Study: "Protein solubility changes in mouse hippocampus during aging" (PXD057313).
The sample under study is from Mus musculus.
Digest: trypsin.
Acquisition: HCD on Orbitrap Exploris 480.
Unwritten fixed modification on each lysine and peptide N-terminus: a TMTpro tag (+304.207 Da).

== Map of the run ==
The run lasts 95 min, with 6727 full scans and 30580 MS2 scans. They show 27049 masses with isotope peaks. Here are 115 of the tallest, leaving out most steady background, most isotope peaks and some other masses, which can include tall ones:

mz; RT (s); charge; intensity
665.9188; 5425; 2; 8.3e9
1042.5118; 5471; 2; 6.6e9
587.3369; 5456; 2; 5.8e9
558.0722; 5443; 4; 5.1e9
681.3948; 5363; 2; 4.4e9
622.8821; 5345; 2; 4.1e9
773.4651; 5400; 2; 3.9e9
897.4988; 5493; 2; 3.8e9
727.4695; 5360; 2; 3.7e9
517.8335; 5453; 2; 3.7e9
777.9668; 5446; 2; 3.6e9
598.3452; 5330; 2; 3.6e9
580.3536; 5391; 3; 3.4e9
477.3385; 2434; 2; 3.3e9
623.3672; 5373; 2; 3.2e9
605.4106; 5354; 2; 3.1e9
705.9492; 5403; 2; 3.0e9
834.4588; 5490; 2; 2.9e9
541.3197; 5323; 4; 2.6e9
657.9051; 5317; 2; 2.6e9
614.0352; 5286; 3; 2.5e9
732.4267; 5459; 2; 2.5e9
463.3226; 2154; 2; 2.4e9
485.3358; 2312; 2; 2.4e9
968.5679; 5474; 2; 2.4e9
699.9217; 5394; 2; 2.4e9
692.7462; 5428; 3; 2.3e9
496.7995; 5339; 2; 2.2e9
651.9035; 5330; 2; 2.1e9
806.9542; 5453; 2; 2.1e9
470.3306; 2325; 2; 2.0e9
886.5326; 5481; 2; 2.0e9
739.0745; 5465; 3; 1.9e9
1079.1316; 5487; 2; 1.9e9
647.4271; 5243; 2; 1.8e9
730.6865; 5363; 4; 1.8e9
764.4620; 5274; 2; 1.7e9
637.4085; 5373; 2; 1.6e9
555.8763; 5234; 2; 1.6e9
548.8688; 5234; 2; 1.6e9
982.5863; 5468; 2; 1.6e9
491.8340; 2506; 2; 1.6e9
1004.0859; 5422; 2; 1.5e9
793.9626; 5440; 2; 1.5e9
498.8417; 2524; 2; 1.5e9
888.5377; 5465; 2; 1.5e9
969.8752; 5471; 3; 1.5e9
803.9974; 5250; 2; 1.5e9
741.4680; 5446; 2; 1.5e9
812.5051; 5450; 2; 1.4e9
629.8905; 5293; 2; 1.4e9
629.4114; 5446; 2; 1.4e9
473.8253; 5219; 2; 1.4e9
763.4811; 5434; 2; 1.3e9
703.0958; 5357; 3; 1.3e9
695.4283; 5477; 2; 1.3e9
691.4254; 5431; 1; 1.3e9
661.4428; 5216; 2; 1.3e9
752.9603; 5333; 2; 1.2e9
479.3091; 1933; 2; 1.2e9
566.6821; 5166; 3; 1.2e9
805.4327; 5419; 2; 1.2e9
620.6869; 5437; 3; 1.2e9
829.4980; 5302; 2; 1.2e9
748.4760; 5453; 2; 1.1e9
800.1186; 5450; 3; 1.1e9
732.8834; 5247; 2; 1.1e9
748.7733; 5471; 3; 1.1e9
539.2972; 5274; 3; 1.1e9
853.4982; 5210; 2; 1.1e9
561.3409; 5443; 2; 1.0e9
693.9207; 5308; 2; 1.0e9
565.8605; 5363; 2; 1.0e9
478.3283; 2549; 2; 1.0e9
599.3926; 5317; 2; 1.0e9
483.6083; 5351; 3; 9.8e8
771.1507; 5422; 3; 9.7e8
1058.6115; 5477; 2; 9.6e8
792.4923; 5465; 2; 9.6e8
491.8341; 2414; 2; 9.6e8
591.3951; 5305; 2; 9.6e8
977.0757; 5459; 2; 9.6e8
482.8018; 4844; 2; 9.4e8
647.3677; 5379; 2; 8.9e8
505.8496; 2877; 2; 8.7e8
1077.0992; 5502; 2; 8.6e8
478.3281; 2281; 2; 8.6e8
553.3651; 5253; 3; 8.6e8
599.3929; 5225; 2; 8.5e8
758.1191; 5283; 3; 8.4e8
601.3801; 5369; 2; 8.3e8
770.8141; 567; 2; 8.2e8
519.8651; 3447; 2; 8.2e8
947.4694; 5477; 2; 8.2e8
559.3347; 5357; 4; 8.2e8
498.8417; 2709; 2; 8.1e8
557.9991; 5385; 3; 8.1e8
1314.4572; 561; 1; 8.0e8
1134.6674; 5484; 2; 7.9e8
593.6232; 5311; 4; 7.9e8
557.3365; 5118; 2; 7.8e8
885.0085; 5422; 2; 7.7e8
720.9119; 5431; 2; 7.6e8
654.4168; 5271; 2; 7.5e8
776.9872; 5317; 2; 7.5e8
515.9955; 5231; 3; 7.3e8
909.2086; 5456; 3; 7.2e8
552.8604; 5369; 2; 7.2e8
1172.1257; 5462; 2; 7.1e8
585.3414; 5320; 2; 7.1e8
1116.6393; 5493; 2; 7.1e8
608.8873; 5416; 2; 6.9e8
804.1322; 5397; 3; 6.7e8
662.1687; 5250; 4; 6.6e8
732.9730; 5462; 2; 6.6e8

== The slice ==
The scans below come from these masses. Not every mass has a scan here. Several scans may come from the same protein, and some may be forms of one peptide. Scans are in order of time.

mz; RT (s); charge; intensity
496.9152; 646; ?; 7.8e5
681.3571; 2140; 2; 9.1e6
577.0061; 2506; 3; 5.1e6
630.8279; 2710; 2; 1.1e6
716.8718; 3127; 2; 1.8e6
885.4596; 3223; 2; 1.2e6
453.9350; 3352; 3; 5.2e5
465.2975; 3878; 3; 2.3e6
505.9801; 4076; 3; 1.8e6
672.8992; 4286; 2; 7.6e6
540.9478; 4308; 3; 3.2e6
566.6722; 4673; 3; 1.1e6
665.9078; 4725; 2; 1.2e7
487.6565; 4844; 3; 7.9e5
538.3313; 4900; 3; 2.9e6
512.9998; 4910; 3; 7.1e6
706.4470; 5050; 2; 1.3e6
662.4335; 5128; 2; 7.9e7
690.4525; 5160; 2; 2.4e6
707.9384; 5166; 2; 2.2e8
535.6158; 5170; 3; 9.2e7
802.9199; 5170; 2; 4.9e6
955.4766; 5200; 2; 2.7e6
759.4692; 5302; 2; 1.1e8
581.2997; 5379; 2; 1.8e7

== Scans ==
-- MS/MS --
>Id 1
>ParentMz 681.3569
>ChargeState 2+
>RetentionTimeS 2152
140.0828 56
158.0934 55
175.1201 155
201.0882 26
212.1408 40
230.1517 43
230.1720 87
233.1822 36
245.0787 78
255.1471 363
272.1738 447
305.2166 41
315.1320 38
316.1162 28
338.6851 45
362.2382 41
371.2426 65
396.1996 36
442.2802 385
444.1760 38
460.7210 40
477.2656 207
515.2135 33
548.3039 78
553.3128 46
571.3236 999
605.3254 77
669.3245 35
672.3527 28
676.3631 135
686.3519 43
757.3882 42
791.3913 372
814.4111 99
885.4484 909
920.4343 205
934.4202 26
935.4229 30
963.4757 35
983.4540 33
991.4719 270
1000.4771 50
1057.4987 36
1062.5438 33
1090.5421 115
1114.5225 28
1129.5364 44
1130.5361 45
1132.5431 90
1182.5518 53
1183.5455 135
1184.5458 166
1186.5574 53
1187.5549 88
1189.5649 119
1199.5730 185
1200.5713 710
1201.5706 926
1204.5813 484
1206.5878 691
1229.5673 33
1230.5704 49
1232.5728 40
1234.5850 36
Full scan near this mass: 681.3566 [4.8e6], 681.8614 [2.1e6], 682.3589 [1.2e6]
Potential peptides:
#1 GDAGADEAVPR	secure
From: DOMON domain-containing protein FRRS1L (Frrs1l, B1AXV0)
Ions assigned: {"158.0934": "y1-NH3+", "175.1201": "y1+", "201.0882": "internal EA", "245.0787": "internal DE", "255.1471": "y2-NH3+", "272.1738": "y2+", "305.2166": "intact tag", "315.1320": "internal DAGA", "316.1162": "internal ADE", "362.2382": "b1+", "371.2426": "y3+", "442.2802": "y4+", "477.2656": "b2+", "548.3039": "b3+", "553.3128": "y5-H2O+", "571.3236": "y5+", "605.3254": "b4+", "669.3245": "y6-NH3+", "672.3527": "precursor-H2O++", "676.3631": "b5+", "686.3519": "y6+", "757.3882": "y7+", "791.3913": "b6+", "814.4111": "y8+", "885.4484": "y9+", "920.4343": "b7+", "963.4757": "a8+", "983.4540": "y10-NH3+", "991.4719": "b8+", "1000.4771": "y10+", "1062.5438": "a9+", "1090.5421": "b9+"}

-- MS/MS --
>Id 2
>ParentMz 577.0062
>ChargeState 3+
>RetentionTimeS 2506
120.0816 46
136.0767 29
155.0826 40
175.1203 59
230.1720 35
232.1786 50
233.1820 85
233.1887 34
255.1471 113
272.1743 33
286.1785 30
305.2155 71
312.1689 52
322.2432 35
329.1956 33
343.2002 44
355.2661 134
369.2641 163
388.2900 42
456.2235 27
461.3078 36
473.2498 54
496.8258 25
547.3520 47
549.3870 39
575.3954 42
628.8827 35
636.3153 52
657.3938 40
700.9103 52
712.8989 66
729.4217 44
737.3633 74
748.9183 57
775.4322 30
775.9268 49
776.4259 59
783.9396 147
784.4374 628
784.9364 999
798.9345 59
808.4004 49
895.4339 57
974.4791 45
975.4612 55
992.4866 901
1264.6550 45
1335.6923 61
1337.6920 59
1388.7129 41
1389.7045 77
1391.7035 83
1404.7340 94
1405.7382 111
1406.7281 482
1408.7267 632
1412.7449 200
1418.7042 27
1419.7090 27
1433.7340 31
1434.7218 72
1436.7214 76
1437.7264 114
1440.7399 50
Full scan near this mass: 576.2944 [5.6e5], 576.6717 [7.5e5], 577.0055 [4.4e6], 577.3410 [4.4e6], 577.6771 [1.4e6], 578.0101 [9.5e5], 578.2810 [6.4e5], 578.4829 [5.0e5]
Potential peptides:
#1 KPSATYGSGPR	secure
From: Brain-enriched guanylate kinase-associated protein (Begain, Q68EF6)
Ions assigned: {"136.0767": "immonium Y", "175.1203": "y1+", "255.1471": "y2-NH3+", "272.1743": "y2+", "305.2155": "intact tag", "312.1689": "y3-NH3+", "329.1956": "y3+", "369.2641": "b1++", "456.2235": "y5-NH3+", "461.3078": "b3++", "473.2498": "y5+", "496.8258": "b4++", "547.3520": "b5++", "628.8827": "b6++", "636.3153": "y6+", "657.3938": "b7++", "700.9103": "b8++", "729.4217": "b9++", "737.3633": "y7+", "808.4004": "y8+", "895.4339": "y9+", "974.4791": "y10-H2O+", "975.4612": "y10-NH3+", "992.4866": "y10+"}

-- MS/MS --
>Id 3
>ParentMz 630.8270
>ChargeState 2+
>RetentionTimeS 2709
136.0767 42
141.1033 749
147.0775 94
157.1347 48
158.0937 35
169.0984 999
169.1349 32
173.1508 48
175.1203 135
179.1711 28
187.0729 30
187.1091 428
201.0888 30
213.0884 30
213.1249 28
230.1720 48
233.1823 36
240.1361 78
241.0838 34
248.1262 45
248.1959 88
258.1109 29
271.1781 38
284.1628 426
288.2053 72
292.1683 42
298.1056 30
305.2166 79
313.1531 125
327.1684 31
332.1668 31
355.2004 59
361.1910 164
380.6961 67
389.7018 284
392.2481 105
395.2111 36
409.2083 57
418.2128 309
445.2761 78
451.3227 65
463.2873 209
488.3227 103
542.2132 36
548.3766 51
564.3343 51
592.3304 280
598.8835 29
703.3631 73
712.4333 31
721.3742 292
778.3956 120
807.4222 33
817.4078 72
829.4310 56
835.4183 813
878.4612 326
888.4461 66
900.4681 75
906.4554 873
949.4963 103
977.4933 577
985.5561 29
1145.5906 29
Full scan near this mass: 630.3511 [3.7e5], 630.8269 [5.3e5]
Potential peptides:
#1 SAEEGGAAPAP	secure
From: Protein unc-13 homolog A (Unc13a, Q4KUS2)
Ions assigned: {"169.0984": "y2-H2O+", "187.0729": "internal EG", "187.1091": "y2+", "201.0888": "internal AE", "240.1361": "internal AAP", "284.1628": "y3+", "305.2166": "intact tag", "355.2004": "y4+", "392.2481": "b1+", "445.2761": "b2-H2O+", "463.2873": "b2+", "564.3343": "a3+", "592.3304": "b3+", "703.3631": "b4-H2O+", "721.3742": "b4+", "778.3956": "b5+", "807.4222": "a6+", "817.4078": "b6-H2O+", "835.4183": "b6+", "878.4612": "a7+", "888.4461": "b7-H2O+", "906.4554": "b7+", "949.4963": "a8+", "977.4933": "b8+", "1145.5906": "b10+"}

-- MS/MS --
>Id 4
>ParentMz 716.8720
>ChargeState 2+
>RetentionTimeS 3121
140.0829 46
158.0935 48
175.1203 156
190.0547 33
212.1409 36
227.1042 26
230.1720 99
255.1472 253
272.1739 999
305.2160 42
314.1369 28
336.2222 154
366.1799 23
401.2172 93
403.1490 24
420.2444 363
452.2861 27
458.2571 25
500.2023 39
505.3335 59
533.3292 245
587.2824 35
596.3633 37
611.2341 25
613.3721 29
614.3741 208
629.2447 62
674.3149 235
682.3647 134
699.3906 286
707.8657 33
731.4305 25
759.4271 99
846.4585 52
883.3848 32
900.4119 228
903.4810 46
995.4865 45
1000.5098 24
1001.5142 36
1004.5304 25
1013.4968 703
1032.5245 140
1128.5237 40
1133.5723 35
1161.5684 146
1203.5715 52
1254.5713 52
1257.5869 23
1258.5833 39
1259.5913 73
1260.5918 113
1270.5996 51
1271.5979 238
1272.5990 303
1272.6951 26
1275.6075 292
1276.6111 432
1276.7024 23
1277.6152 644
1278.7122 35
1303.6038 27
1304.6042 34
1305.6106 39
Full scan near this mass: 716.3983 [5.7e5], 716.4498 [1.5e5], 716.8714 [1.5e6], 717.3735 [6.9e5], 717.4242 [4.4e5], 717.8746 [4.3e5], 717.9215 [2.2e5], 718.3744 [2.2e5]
Potential peptides:
#1 DLPESGEEPR	secure
From: Ran-binding protein 3 (Ranbp3, A0A3B2WCL5)
Ions assigned: {"158.0935": "y1-NH3+", "175.1203": "y1+", "227.1042": "internal PE", "255.1472": "y2-NH3+", "272.1739": "y2+", "305.2160": "intact tag", "314.1369": "internal PES", "401.2172": "y3+", "403.1490": "internal ESGE", "420.2444": "b1+", "500.2023": "internal PESGE", "505.3335": "a2+", "533.3292": "b2+", "587.2824": "y5+", "629.2447": "internal PESGEE", "674.3149": "y6+", "707.8657": "precursor-H2O++", "731.4305": "a4+", "759.4271": "b4+", "846.4585": "b5+", "883.3848": "y8-NH3+", "900.4119": "y8+", "903.4810": "b6+", "995.4865": "y9-H2O+", "1004.5304": "a7+", "1013.4968": "y9+", "1032.5245": "b7+", "1133.5723": "a8+", "1161.5684": "b8+"}

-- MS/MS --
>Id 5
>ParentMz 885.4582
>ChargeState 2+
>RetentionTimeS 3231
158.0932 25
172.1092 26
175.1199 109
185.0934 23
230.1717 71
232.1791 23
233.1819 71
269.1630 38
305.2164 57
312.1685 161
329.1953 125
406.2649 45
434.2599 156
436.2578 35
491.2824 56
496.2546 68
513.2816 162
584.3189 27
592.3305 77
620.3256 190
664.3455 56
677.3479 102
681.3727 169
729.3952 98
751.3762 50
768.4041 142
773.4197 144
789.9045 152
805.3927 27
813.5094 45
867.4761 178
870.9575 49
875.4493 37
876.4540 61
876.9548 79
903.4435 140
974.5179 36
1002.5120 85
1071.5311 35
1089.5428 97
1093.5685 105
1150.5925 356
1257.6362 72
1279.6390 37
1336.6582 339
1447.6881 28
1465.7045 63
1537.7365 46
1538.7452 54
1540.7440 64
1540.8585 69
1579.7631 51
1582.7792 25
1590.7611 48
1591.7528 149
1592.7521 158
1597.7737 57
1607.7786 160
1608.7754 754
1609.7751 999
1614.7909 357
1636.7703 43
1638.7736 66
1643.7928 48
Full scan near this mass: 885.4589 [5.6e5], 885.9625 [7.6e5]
Potential peptides:
#1 EGEGPEVSPAPSPGR	secure
From: G protein-regulated inducer of neurite outgrowth 3 (Gprin3, Q8BWS5)
Ions assigned: {"158.0932": "y1-NH3+", "175.1199": "y1+", "185.0934": "internal SP", "305.2164": "intact tag", "312.1685": "y3-NH3+", "329.1953": "y3+", "406.2649": "a1+", "434.2599": "b1+", "491.2824": "b2+", "496.2546": "y5-NH3+", "513.2816": "y5+", "584.3189": "y6+", "592.3305": "a3+", "620.3256": "b3+", "664.3455": "y7-NH3+", "677.3479": "b4+", "681.3727": "y7+", "751.3762": "y8-NH3+", "768.4041": "y8+", "867.4761": "y9+", "875.4493": "a6+", "876.4540": "precursor-H2O++", "876.9548": "precursor-H2O++ M+1", "903.4435": "b6+", "974.5179": "a7+", "1002.5120": "b7+", "1071.5311": "b8-H2O+", "1089.5428": "b8+", "1093.5685": "y11+", "1150.5925": "y12+", "1257.6362": "b10+", "1279.6390": "y13+", "1336.6582": "y14+"}

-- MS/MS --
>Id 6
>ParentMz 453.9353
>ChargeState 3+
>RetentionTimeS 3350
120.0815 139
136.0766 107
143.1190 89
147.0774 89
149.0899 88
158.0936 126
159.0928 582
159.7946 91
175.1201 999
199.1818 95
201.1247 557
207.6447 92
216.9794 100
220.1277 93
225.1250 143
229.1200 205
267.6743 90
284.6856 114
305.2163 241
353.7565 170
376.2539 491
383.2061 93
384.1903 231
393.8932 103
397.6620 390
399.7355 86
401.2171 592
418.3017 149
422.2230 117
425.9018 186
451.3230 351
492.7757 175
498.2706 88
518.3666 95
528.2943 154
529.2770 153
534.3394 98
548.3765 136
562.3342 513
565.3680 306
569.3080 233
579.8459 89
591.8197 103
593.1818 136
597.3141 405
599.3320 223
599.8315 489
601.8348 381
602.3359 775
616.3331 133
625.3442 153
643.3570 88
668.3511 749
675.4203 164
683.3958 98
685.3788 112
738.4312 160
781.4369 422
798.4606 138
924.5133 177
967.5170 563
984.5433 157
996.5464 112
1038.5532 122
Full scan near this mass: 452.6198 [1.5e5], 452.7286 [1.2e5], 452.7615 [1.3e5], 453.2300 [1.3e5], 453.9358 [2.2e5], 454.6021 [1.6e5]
Potential peptides:
#1 AWLAGRPER	secure
From: Platelet glycoprotein Ib beta chain (Gp1bb, P56400)
Ions assigned: {"158.0936": "y1-NH3+", "159.0928": "immonium W", "175.1201": "y1+", "305.2163": "intact tag", "376.2539": "b1+", "383.2061": "y3-H2O+", "384.1903": "y3-NH3+", "399.7355": "y7++", "401.2171": "y3+", "492.7757": "y8++", "534.3394": "a2+", "562.3342": "b2+", "597.3141": "y5-NH3+", "668.3511": "y6-NH3+", "675.4203": "b3+", "685.3788": "y6+", "781.4369": "y7-NH3+", "798.4606": "y7+", "967.5170": "y8-NH3+", "984.5433": "y8+"}

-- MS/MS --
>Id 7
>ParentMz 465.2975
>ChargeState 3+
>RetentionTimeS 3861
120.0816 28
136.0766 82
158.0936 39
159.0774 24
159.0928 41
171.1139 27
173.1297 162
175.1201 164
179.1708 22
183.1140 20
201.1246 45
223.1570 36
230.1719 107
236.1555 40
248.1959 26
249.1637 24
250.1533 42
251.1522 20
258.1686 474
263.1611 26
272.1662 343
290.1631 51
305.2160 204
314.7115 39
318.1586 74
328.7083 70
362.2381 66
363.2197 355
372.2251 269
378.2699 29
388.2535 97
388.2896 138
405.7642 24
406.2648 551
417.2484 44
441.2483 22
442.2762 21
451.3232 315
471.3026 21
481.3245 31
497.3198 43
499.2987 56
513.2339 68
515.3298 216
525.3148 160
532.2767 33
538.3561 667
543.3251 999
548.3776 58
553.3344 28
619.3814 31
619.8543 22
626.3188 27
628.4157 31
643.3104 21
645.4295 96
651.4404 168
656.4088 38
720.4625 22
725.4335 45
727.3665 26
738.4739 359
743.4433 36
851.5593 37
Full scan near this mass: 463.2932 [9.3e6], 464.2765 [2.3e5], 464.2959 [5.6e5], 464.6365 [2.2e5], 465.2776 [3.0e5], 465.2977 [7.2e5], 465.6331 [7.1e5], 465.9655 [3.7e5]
Potential peptides:
#1 THISISK	secure
From: Complement C4-A (C4a, A0AAQ4VMX2) (or a close relative)
Ions assigned: {"173.1297": "internal IS-CO", "183.1140": "internal IS-H2O", "201.1246": "internal IS", "223.1570": "internal HI-CO", "251.1522": "internal HI", "263.1611": "b2-H2O++", "272.1662": "b2++", "305.2160": "intact tag", "328.7083": "b3++", "363.2197": "b4-H2O++", "372.2251": "b4++", "378.2699": "a1+", "406.2648": "b1+", "451.3232": "y1+", "515.3298": "a2+", "525.3148": "b2-H2O+", "538.3561": "y2+", "543.3251": "b2+", "628.4157": "a3+", "651.4404": "y3+", "656.4088": "b3+", "720.4625": "y4-H2O+", "725.4335": "b4-H2O+", "738.4739": "y4+", "743.4433": "b4+", "851.5593": "y5+"}

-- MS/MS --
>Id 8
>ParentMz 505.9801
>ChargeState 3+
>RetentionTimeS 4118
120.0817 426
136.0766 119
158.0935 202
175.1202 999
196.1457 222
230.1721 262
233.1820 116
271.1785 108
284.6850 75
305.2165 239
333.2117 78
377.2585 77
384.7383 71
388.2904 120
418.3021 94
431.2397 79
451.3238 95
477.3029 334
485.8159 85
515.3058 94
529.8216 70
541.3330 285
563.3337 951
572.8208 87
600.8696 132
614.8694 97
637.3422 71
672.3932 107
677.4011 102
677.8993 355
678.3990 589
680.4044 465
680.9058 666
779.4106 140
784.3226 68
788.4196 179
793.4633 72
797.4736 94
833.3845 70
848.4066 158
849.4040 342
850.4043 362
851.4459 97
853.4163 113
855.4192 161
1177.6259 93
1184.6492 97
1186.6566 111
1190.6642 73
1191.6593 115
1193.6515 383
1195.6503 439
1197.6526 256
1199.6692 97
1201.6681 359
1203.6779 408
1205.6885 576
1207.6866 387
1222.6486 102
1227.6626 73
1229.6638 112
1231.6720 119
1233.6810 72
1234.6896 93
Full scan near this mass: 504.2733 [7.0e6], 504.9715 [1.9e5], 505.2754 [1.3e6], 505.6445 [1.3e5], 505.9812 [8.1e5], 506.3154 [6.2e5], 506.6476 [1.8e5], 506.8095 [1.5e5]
Potential peptides:
#1 KTDQFLR	secure
From: Ubiquinone biosynthesis protein COQ9, mitochondrial (Coq9, Q8K1Z0)
Ions assigned: {"120.0817": "immonium F", "158.0935": "y1-NH3+", "175.1202": "y1+", "271.1785": "y2-NH3+", "305.2165": "intact tag", "477.3029": "b3++", "541.3330": "b4++", "563.3337": "y4+", "614.8694": "b5++", "779.4106": "y6+"}

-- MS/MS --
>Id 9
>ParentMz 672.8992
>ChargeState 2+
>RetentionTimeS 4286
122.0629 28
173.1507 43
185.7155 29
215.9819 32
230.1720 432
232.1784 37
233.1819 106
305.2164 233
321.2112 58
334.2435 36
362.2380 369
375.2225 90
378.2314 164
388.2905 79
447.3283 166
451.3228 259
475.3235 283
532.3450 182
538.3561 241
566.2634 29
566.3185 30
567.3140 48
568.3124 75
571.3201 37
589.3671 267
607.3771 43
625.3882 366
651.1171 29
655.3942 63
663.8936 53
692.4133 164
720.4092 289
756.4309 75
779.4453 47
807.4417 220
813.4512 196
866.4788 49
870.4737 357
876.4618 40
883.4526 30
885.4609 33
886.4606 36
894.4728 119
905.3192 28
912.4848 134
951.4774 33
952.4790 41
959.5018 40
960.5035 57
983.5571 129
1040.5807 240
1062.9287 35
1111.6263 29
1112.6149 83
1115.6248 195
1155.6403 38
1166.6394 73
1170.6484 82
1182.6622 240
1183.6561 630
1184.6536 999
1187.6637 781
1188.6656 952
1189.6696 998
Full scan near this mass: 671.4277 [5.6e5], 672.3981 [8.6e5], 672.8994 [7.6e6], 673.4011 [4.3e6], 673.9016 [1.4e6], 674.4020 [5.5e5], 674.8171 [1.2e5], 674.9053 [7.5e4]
Potential peptides:
#1 GLGGMSSK	secure
From: Protein-arginine deiminase type-2 (Padi2, Q08642)
Ions assigned: {"305.2164": "intact tag", "334.2435": "a1+", "362.2380": "b1+", "447.3283": "a2+", "451.3228": "y1+", "475.3235": "b2+", "532.3450": "b3+", "538.3561": "y2+", "589.3671": "b4+", "607.3771": "y3-H2O+", "625.3882": "y3+", "663.8936": "precursor-H2O++", "692.4133": "a5+", "720.4092": "b5+", "756.4309": "y4+", "779.4453": "a6+", "807.4417": "b6+", "813.4512": "y5+", "866.4788": "a7+", "870.4737": "y6+", "876.4618": "b7-H2O+", "894.4728": "b7+", "983.5571": "y7+"}

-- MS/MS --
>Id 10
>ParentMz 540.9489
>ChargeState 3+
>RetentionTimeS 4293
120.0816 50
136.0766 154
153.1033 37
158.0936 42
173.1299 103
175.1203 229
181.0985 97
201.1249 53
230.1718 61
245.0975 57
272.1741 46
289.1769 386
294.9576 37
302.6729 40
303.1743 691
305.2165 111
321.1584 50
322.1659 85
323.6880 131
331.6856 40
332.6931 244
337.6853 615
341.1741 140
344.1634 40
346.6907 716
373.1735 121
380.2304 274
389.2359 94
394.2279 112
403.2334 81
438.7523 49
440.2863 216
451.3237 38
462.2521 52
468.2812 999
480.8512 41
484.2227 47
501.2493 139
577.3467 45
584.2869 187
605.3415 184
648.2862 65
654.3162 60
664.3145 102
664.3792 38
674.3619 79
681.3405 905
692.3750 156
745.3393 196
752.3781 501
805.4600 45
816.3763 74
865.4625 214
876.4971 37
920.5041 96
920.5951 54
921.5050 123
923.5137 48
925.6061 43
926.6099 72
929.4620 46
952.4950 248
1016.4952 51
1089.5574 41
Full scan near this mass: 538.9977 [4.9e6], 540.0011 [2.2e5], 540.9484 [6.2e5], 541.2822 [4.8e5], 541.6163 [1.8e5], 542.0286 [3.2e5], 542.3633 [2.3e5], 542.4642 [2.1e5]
Potential peptides:
#1 YHSLAPM(+15.99)YYR	secure
From: Ras-related protein Rab-5A (Rab5a, Q9CQD1) (or a close relative)
Ions assigned: {"136.0766": "immonium Y", "158.0936": "y1-NH3+", "173.1299": "internal SL-CO", "175.1203": "y1+", "201.1249": "internal SL", "245.0975": "internal PM(+15.99)", "303.1743": "b2++", "305.2165": "intact tag", "321.1584": "y2-NH3+", "337.6853": "b3-H2O++", "341.1741": "y5-CH4SO++", "346.6907": "b3++", "373.1735": "y5++", "394.2279": "b4-H2O++", "403.2334": "b4++", "438.7523": "b5++", "440.2863": "a1+", "468.2812": "b1+", "484.2227": "y3-NH3+", "501.2493": "y3+", "577.3467": "a2+", "584.2869": "y4-CH4SO+", "605.3415": "b2+", "648.2862": "y4+", "664.3792": "a3+", "674.3619": "b3-H2O+", "681.3405": "y5-CH4SO+", "692.3750": "b3+", "745.3393": "y5+", "752.3781": "y6-CH4SO+", "805.4600": "b4+", "816.3763": "y6+", "865.4625": "y7-CH4SO+", "876.4971": "b5+", "929.4620": "y7+", "952.4950": "y8-CH4SO+", "1016.4952": "y8+", "1089.5574": "y9-CH4SO+"}

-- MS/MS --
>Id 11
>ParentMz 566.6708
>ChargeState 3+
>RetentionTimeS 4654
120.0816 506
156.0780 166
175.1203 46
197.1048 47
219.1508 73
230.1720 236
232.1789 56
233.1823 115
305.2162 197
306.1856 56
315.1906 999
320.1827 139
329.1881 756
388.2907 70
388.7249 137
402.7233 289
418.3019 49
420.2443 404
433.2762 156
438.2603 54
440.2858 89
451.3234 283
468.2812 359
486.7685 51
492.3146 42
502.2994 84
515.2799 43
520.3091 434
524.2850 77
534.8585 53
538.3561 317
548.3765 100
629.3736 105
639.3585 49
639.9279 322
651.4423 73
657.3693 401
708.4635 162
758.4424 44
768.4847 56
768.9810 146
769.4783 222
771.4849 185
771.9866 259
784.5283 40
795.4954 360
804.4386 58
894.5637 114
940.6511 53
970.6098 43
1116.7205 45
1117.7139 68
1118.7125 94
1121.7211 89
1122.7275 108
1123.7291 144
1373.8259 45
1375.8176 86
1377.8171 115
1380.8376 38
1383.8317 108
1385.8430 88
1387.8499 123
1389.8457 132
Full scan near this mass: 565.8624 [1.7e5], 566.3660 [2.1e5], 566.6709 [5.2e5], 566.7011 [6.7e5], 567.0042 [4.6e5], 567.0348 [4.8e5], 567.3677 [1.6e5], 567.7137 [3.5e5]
Potential peptides:
#1 QSHFVSGLSK	secure
From: SH3 domain-containing protein 19 (Sh3d19, Q91X43)
Ions assigned: {"120.0816": "immonium F", "305.2162": "intact tag", "320.1827": "b3-H2O++", "329.1881": "b3++", "402.7233": "b4++", "433.2762": "b1+", "451.3234": "y1+", "486.7685": "b6-H2O++", "492.3146": "a2+", "502.2994": "b2-H2O+", "515.2799": "b7-H2O++", "520.3091": "b2+", "524.2850": "b7++", "538.3561": "y2+", "629.3736": "a3+", "639.3585": "b3-H2O+", "651.4423": "y3+", "657.3693": "b3+", "708.4635": "y4+", "795.4954": "y5+", "804.4386": "b4+", "894.5637": "y6+"}

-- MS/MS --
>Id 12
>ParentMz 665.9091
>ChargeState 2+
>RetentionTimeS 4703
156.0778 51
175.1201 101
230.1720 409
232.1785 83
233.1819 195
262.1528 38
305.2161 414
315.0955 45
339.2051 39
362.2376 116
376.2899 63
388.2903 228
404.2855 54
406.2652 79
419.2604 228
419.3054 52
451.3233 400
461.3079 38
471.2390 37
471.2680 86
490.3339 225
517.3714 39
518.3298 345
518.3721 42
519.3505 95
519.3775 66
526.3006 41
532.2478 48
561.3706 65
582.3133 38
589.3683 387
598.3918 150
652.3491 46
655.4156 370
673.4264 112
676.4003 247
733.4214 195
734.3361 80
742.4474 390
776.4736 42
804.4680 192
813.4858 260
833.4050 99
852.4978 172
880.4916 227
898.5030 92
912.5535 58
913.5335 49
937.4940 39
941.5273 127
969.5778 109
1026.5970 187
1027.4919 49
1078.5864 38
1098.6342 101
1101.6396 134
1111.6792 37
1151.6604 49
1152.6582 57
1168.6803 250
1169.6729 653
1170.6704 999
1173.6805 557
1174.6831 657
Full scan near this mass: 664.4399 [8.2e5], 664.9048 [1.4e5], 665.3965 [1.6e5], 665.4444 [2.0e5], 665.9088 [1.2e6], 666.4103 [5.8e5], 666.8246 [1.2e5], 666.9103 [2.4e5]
Potential peptides:
#1 GGVASGFK	secure
From: Gelsolin (Gsn, P13020)
Ions assigned: {"305.2161": "intact tag", "362.2376": "b1+", "419.2604": "b2+", "451.3233": "y1+", "490.3339": "a3+", "518.3298": "b3+", "561.3706": "a4+", "589.3683": "b4+", "598.3918": "y2+", "655.4156": "y3+", "676.4003": "b5+", "733.4214": "b6+", "742.4474": "y4+", "813.4858": "y5+", "852.4978": "a7+", "880.4916": "b7+", "912.5535": "y6+", "969.5778": "y7+"}

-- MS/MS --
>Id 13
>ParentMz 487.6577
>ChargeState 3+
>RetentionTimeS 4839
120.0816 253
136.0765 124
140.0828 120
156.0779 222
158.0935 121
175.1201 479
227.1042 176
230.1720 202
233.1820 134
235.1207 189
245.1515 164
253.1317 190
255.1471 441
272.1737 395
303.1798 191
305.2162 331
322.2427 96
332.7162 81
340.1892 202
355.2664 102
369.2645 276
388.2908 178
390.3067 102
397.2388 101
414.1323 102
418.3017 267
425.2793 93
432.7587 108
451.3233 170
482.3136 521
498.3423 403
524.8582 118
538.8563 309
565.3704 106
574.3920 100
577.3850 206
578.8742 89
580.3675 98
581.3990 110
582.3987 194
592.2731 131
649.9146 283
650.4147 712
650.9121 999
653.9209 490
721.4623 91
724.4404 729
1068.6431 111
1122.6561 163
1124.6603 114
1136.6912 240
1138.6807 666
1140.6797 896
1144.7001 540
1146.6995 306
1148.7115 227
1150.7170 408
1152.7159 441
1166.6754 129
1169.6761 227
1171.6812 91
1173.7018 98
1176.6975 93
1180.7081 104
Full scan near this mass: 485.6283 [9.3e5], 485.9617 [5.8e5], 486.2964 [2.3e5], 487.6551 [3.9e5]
Potential peptides:
#1 KPEIIPR	secure
From: SH3 domain-containing protein 19 (Sh3d19, Q91X43)
Ions assigned: {"158.0935": "y1-NH3+", "175.1201": "y1+", "255.1471": "y2-NH3+", "272.1737": "y2+", "305.2162": "intact tag", "340.1892": "internal PEI", "369.2645": "b1++", "482.3136": "b3++", "498.3423": "y4+", "538.8563": "b4++", "724.4404": "y6+"}

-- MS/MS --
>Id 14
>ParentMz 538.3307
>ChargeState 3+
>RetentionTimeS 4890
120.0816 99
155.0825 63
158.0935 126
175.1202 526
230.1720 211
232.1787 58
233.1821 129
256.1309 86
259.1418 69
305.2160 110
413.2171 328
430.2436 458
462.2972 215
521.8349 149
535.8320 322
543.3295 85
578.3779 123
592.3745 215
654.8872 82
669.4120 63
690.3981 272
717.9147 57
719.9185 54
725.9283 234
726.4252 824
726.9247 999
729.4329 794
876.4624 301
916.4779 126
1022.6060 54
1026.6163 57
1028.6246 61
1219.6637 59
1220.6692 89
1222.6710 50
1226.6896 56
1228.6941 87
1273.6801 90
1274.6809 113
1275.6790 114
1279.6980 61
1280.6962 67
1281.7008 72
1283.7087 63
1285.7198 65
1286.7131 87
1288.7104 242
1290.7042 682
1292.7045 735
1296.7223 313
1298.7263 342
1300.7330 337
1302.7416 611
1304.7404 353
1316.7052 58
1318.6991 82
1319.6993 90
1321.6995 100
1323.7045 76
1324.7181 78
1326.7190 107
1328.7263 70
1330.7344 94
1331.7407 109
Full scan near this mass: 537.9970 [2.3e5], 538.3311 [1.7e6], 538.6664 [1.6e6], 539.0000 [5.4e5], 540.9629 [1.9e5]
Potential peptides:
#1 KGEFLPGTR	secure
From: RNA-binding protein Nova-2 (Nova2, A0A1W2P872)
Ions assigned: {"120.0816": "immonium F", "158.0935": "y1-NH3+", "175.1202": "y1+", "256.1309": "internal PGT", "259.1418": "y2-NH3+", "305.2160": "intact tag", "413.2171": "y4-NH3+", "430.2436": "y4+", "462.2972": "b3++", "535.8320": "b4++", "543.3295": "y5+", "592.3745": "b5++", "669.4120": "b7++", "690.3981": "y6+", "876.4624": "y8+"}

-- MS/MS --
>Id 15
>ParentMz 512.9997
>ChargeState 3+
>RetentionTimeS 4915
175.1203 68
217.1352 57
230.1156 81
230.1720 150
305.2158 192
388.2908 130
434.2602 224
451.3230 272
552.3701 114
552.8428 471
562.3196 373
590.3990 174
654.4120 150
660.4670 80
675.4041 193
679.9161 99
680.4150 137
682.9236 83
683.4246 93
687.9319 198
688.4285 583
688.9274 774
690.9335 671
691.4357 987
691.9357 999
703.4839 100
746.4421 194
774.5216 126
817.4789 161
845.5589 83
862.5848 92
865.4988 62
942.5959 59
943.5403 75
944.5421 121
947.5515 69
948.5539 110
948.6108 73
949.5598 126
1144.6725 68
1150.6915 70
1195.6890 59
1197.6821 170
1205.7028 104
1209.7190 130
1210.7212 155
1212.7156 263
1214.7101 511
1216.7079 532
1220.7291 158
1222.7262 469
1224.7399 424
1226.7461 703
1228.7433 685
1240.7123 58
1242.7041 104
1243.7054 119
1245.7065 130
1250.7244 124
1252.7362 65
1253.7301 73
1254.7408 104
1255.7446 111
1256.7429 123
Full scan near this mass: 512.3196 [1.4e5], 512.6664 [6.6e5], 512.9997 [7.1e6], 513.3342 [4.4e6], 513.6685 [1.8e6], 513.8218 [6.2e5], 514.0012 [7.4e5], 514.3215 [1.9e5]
Potential peptides:
#1 EQLAALRK	probable
From: ATPase inhibitor, mitochondrial (Atp5if1, O35143)
Ions assigned: {"305.2158": "intact tag", "434.2602": "b1+", "451.3230": "y1+", "552.3701": "y7++", "562.3196": "b2+", "590.3990": "y2-NH3+", "675.4041": "b3+", "703.4839": "y3-NH3+", "746.4421": "b4+", "774.5216": "y4-NH3+", "817.4789": "b5+", "845.5589": "y5-NH3+", "862.5848": "y5+"}

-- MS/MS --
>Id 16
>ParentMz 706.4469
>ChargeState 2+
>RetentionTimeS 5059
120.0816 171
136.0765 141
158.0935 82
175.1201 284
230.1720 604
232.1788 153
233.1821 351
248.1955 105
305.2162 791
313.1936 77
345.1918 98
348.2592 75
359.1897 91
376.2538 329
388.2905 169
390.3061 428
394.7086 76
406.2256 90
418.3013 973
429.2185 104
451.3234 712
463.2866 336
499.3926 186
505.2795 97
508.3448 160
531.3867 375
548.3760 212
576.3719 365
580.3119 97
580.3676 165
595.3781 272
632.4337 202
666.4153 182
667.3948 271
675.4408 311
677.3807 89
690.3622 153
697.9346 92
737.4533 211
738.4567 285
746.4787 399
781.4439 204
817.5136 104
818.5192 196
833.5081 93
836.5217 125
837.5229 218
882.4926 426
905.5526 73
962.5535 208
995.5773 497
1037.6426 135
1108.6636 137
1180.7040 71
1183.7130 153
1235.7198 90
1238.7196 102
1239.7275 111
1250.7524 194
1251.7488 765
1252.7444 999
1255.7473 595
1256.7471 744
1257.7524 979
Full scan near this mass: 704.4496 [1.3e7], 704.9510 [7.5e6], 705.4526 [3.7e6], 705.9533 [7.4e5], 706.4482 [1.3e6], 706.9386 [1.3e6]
Potential peptides:
#1 ASIVAASGK	secure
From: G protein-regulated inducer of neurite outgrowth 3 (Gprin3, Q8BWS5)
Ions assigned: {"305.2162": "intact tag", "348.2592": "a1+", "376.2538": "b1+", "451.3234": "y1+", "463.2866": "b2+", "508.3448": "y2+", "548.3760": "a3+", "576.3719": "b3+", "595.3781": "y3+", "666.4153": "y4+", "675.4408": "b4+", "697.9346": "precursor-NH3++", "737.4533": "y5+", "746.4787": "b5+", "817.5136": "b6+", "818.5192": "y6-H2O+", "836.5217": "y6+"}

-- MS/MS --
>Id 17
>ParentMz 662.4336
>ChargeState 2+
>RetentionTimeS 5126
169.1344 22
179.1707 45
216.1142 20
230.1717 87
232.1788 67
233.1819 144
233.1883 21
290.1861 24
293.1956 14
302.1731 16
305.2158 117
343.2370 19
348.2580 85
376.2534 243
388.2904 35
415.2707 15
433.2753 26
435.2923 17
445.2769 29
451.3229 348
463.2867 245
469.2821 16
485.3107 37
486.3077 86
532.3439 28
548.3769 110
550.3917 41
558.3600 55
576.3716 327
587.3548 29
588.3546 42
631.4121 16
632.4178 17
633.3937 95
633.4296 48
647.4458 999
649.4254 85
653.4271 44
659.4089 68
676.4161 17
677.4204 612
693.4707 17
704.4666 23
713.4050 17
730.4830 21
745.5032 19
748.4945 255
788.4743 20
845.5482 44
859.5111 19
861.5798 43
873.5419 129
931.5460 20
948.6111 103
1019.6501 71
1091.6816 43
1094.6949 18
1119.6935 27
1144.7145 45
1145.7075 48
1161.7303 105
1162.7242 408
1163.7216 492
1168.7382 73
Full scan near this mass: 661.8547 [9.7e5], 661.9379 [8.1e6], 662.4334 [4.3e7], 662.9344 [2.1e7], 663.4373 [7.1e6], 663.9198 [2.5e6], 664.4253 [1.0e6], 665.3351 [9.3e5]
Potential peptides:
#1 ASLTPVK	secure
From: Rho GTPase-activating protein 39 (Arhgap39, P59281) (or a close relative)
Ions assigned: {"302.1731": "internal SLT", "305.2158": "intact tag", "348.2580": "a1+", "376.2534": "b1+", "435.2923": "a2+", "445.2769": "b2-H2O+", "451.3229": "y1+", "463.2867": "b2+", "548.3769": "a3+", "550.3917": "y2+", "558.3600": "b3-H2O+", "576.3716": "b3+", "647.4458": "y3+", "649.4254": "a4+", "653.4271": "precursor-H2O++", "659.4089": "b4-H2O+", "677.4204": "b4+", "730.4830": "y4-H2O+", "748.4945": "y4+", "845.5482": "a6+", "861.5798": "y5+", "873.5419": "b6+", "948.6111": "y6+"}

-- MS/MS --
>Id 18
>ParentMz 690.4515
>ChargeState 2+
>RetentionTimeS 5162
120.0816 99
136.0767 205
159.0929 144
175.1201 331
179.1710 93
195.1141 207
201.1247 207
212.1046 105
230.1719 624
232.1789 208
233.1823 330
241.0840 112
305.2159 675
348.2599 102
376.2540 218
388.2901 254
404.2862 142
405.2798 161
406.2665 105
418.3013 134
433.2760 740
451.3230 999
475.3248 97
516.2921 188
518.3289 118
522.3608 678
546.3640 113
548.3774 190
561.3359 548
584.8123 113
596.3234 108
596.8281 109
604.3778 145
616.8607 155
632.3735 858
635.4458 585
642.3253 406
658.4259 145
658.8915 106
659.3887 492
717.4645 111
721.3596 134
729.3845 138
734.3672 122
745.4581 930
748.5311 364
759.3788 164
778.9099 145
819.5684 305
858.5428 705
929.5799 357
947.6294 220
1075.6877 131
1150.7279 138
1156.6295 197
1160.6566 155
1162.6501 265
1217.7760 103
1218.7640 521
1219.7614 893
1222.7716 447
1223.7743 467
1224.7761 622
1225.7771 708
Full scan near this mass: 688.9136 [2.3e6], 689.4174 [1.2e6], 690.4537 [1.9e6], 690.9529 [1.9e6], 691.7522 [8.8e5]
Potential peptides:
#1 QQALLAK	secure
From: DnaJ homolog subfamily C member 2 (Dnajc2, P54103)
Ions assigned: {"305.2159": "intact tag", "405.2798": "a1+", "433.2760": "b1+", "451.3230": "y1+", "522.3608": "y2+", "561.3359": "b2+", "604.3778": "a3+", "632.3735": "b3+", "635.4458": "y3+", "717.4645": "a4+", "745.4581": "b4+", "748.5311": "y4+", "819.5684": "y5+", "858.5428": "b5+", "929.5799": "b6+", "947.6294": "y6+"}

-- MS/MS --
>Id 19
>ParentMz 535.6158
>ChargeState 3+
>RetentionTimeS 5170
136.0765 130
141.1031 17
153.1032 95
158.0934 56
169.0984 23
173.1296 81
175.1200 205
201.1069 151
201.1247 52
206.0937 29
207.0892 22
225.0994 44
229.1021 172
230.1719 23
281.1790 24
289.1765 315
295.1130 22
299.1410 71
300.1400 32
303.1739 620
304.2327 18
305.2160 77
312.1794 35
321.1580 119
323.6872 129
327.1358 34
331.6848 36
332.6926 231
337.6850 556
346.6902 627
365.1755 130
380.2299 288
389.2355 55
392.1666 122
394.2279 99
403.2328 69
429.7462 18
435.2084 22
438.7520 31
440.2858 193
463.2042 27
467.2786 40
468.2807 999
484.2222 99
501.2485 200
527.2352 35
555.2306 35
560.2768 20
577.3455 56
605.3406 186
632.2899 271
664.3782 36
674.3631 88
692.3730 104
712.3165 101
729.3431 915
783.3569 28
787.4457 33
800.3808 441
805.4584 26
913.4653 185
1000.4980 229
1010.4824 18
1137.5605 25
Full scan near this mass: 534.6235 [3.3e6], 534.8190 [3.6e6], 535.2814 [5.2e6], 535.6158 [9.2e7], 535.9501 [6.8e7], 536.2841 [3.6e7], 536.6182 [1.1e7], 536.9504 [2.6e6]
Relative to scan 10, this peptide measures about 16.00 Da lighter. Shared peaks include that scan's b2++, b3+, b3++, b4+, b4++, b5++, y1+ and y3+. Shifted by that mass, divided by the ion's charge: that scan's y4+ to 632.2899, y5+ to 729.3431, y5++ to 365.1755, y6+ to 800.3808, y7+ to 913.4653.
Potential peptides:
#1 YHSLAPMYYR	secure
From: Ras-related protein Rab-5A (Rab5a, Q9CQD1) (or a close relative)
Ions assigned: {"136.0765": "immonium Y", "141.1031": "internal AP-CO", "158.0934": "y1-NH3+", "169.0984": "internal AP", "173.1296": "internal SL-CO", "175.1200": "y1+", "201.1069": "internal PM-CO", "201.1247": "internal SL", "207.0892": "internal HS-H2O", "225.0994": "internal HS", "229.1021": "internal PM", "295.1130": "internal MY", "299.1410": "internal YY-CO", "300.1400": "internal APM", "303.1739": "b2++", "305.2160": "intact tag", "321.1580": "y2-NH3+", "327.1358": "internal YY", "337.6850": "b3-H2O++", "346.6902": "b3++", "365.1755": "y5++", "392.1666": "internal PMY", "394.2279": "b4-H2O++", "403.2328": "b4++", "429.7462": "b5-H2O++", "438.7520": "b5++", "440.2858": "a1+", "463.2042": "internal APMY", "468.2807": "b1+", "484.2222": "y3-NH3+", "501.2485": "y3+", "555.2306": "internal PMYY", "560.2768": "y9-H2O++", "577.3455": "a2+", "605.3406": "b2+", "632.2899": "y4+", "664.3782": "a3+", "674.3631": "b3-H2O+", "692.3730": "b3+", "712.3165": "y5-NH3+", "729.3431": "y5+", "783.3569": "y6-NH3+", "787.4457": "b4-H2O+", "800.3808": "y6+", "805.4584": "b4+", "913.4653": "y7+", "1000.4980": "y8+", "1137.5605": "y9+"}

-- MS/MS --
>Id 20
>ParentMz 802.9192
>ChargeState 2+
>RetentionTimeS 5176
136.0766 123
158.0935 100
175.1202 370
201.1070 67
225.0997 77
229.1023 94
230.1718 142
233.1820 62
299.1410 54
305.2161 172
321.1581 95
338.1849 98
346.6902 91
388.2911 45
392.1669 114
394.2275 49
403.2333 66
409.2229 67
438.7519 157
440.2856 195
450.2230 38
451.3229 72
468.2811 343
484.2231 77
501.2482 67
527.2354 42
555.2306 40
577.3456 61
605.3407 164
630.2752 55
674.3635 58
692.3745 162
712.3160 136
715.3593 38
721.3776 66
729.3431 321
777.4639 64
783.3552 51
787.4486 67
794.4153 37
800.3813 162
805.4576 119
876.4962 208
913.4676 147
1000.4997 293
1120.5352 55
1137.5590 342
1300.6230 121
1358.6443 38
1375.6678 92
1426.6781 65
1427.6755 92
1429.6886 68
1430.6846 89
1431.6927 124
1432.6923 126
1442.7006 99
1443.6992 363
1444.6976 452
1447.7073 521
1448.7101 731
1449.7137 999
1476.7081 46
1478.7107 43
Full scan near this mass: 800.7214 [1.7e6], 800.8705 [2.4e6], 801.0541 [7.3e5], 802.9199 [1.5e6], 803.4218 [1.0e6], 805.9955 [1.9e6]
The same neutral mass as scan 19, in a different charge state and at about the same time. Shared peaks include scan 19's b5++, y1+, y3+, y5+, y6+, y7+, y8+ and y9+.
Potential peptides:
#1 YHSLAPMYYR	secure
From: Ras-related protein Rab-5A (Rab5a, Q9CQD1) (or a close relative)
Ions assigned: {"136.0766": "immonium Y", "158.0935": "y1-NH3+", "175.1202": "y1+", "201.1070": "internal PM-CO", "225.0997": "internal HS", "229.1023": "internal PM", "305.2161": "intact tag", "321.1581": "y2-NH3+", "338.1849": "y2+", "392.1669": "internal PMY", "409.2229": "internal HSLA", "438.7519": "b5++", "440.2856": "a1+", "468.2811": "b1+", "484.2231": "y3-NH3+", "501.2482": "y3+", "555.2306": "internal PMYY", "577.3456": "a2+", "605.3407": "b2+", "674.3635": "b3-H2O+", "692.3745": "b3+", "712.3160": "y5-NH3+", "729.3431": "y5+", "777.4639": "a4+", "783.3552": "y6-NH3+", "787.4486": "b4-H2O+", "800.3813": "y6+", "805.4576": "b4+", "876.4962": "b5+", "913.4676": "y7+", "1000.4997": "y8+", "1120.5352": "y9-NH3+", "1137.5590": "y9+"}

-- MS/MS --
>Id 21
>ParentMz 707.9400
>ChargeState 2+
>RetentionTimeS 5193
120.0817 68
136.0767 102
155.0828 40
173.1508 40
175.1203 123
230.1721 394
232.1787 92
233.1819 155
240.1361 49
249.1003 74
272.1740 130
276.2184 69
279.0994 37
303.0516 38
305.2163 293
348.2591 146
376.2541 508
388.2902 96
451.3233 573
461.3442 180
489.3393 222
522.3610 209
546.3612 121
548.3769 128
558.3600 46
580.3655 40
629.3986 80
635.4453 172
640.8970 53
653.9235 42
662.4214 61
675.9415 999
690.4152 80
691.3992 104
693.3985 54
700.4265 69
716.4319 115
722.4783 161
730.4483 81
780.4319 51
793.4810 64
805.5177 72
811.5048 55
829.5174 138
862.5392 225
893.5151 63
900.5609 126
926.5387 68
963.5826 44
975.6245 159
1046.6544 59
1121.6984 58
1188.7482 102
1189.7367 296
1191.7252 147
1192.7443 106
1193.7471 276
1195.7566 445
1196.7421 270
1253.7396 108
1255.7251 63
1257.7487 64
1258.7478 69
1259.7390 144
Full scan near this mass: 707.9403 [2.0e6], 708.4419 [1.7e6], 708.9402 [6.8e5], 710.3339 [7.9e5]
Potential peptides:
#1 AIGM(+15.99)SLAK	secure
From: Methylglutaconyl-CoA hydratase, mitochondrial (Auh, Q9JLZ3)
Ions assigned: {"305.2163": "intact tag", "348.2591": "a1+", "376.2541": "b1+", "451.3233": "y1+", "461.3442": "a2+", "489.3393": "b2+", "522.3610": "y2+", "546.3612": "b3+", "629.3986": "b4-CH4SO+", "635.4453": "y3+", "675.9415": "precursor-CH4SO++", "693.3985": "b4+", "716.4319": "b5-CH4SO+", "722.4783": "y4+", "780.4319": "b5+", "805.5177": "y5-CH4SO+", "829.5174": "b6-CH4SO+", "862.5392": "y6-CH4SO+", "893.5151": "b6+", "926.5387": "y6+", "975.6245": "y7-CH4SO+"}

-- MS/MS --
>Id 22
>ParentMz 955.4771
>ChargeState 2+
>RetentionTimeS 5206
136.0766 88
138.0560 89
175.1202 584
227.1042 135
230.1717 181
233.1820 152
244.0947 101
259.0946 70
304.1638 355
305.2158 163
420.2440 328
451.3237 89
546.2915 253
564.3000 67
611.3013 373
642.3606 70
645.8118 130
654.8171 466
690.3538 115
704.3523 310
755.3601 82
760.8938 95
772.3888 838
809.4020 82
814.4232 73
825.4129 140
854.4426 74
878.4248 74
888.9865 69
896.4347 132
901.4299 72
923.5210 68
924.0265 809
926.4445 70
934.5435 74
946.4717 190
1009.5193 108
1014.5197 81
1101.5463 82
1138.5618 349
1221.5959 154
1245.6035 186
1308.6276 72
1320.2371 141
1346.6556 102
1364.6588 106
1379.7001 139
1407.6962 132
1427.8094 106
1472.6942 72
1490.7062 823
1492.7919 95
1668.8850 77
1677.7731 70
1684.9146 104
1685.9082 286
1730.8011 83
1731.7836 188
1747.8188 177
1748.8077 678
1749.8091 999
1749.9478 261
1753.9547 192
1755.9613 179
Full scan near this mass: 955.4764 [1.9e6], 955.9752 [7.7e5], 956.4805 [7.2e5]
Potential peptides:
#1 DGSTGSSLEPELEER	secure
From: Rho GTPase-activating protein 39 (Arhgap39, P59281)
Ions assigned: {"175.1202": "y1+", "227.1042": "internal EP", "259.0946": "internal EE", "304.1638": "y2+", "305.2158": "intact tag", "420.2440": "b1+", "546.2915": "y4+", "564.3000": "b3+", "704.3523": "b5-H2O+", "755.3601": "y6-NH3+", "772.3888": "y6+", "809.4020": "b6+", "878.4248": "b7-H2O+", "896.4347": "b7+", "901.4299": "y7+", "946.4717": "precursor-H2O++", "1009.5193": "b8+", "1014.5197": "y8+", "1101.5463": "y9+", "1138.5618": "b9+", "1245.6035": "y11+", "1346.6556": "y12+", "1364.6588": "b11+", "1472.6942": "y14-H2O+", "1490.7062": "y14+"}

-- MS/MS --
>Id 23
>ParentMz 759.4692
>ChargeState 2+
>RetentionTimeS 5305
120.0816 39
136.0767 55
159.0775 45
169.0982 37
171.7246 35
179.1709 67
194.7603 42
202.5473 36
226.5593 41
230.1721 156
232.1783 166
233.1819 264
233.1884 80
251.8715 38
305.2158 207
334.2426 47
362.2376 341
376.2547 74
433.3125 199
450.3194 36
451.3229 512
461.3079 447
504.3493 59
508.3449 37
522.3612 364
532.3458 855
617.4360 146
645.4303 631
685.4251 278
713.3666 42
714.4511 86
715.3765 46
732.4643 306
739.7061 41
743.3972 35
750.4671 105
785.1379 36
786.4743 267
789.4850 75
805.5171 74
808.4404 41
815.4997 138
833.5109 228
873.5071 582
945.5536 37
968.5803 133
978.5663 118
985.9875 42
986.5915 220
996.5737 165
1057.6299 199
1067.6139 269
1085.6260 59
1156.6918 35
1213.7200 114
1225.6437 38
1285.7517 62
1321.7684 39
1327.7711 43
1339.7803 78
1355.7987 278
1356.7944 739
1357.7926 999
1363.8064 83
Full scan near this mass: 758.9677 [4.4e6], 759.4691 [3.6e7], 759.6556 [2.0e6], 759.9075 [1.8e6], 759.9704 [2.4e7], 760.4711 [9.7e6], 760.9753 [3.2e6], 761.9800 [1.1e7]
Potential peptides:
#1 GVAISTYAK	secure
From: Rho GTPase-activating protein 39 (Arhgap39, P59281)
Ions assigned: {"136.0767": "immonium Y", "305.2158": "intact tag", "334.2426": "a1+", "362.2376": "b1+", "433.3125": "a2+", "451.3229": "y1+", "461.3079": "b2+", "504.3493": "a3+", "522.3612": "y2+", "532.3458": "b3+", "617.4360": "a4+", "645.4303": "b4+", "685.4251": "y3+", "714.4511": "b5-H2O+", "732.4643": "b5+", "750.4671": "precursor-H2O++", "786.4743": "y4+", "805.5171": "a6+", "815.4997": "b6-H2O+", "833.5109": "b6+", "873.5071": "y5+", "968.5803": "y6-H2O+", "978.5663": "b7-H2O+", "986.5915": "y6+", "996.5737": "b7+", "1057.6299": "y7+", "1067.6139": "b8+", "1156.6918": "y8+"}

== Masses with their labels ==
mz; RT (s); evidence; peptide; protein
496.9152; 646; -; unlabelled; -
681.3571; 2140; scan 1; GDAGADEAVPR; Frrs1l
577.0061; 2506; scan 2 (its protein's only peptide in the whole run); KPSATYGSGPR; Begain (rests on one peptide)
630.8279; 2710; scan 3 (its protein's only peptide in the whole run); SAEEGGAAPAP; Unc13a (rests on one peptide)
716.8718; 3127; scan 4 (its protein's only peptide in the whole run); DLPESGEEPR; Ranbp3 (rests on one peptide)
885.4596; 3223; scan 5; EGEGPEVSPAPSPGR; Gprin3
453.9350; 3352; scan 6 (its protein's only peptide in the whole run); AWLAGRPER; Gp1bb (rests on one peptide)
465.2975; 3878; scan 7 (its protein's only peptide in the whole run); THISISK; C4a (or a close relative) (rests on one peptide)
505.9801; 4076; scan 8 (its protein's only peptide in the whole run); KTDQFLR; Coq9 (rests on one peptide)
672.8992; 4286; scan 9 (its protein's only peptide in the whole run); GLGGMSSK; Padi2 (rests on one peptide)
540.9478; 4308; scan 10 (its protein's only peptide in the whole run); YHSLAPM(+15.99)YYR; Rab5a (or a close relative) (rests on one peptide)
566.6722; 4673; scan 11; QSHFVSGLSK; Sh3d19
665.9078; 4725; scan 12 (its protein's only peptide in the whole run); GGVASGFK; Gsn (rests on one peptide)
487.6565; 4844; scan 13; KPEIIPR; Sh3d19
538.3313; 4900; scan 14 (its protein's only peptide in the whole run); KGEFLPGTR; Nova2 (rests on one peptide)
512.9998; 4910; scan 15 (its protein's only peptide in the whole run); EQLAALRK; Atp5if1 (rests on one peptide)
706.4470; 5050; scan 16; ASIVAASGK; Gprin3
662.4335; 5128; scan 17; ASLTPVK; Arhgap39 (or a close relative)
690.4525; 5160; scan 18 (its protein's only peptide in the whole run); QQALLAK; Dnajc2 (rests on one peptide)
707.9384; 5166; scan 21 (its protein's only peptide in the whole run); AIGM(+15.99)SLAK; Auh (rests on one peptide)
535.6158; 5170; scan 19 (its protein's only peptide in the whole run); YHSLAPMYYR; Rab5a (or a close relative) (rests on one peptide)
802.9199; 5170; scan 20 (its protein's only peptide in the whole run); YHSLAPMYYR; Rab5a (or a close relative) (rests on one peptide)
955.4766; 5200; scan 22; DGSTGSSLEPELEER; Arhgap39
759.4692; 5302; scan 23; GVAISTYAK; Arhgap39
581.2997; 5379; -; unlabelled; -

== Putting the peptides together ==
- Scans 5 and 16: 2 peptides of G protein-regulated inducer of neurite outgrowth 3 (Gprin3, Q8BWS5). These scans cover residues 13-21 and 561-575 of its 763 residues.
- Scans 11 and 13: 2 peptides of SH3 domain-containing protein 19 (Sh3d19, Q91X43). These scans cover residues 34-40 and 376-385 of its 789 residues.
- Scans 17, 22 and 23: 3 peptides of Rho GTPase-activating protein 39 (Arhgap39, P59281). These scans cover residues 130-144, 527-533 and 865-873 of its 1107 residues. 1 of the peptides could also come from a close relative.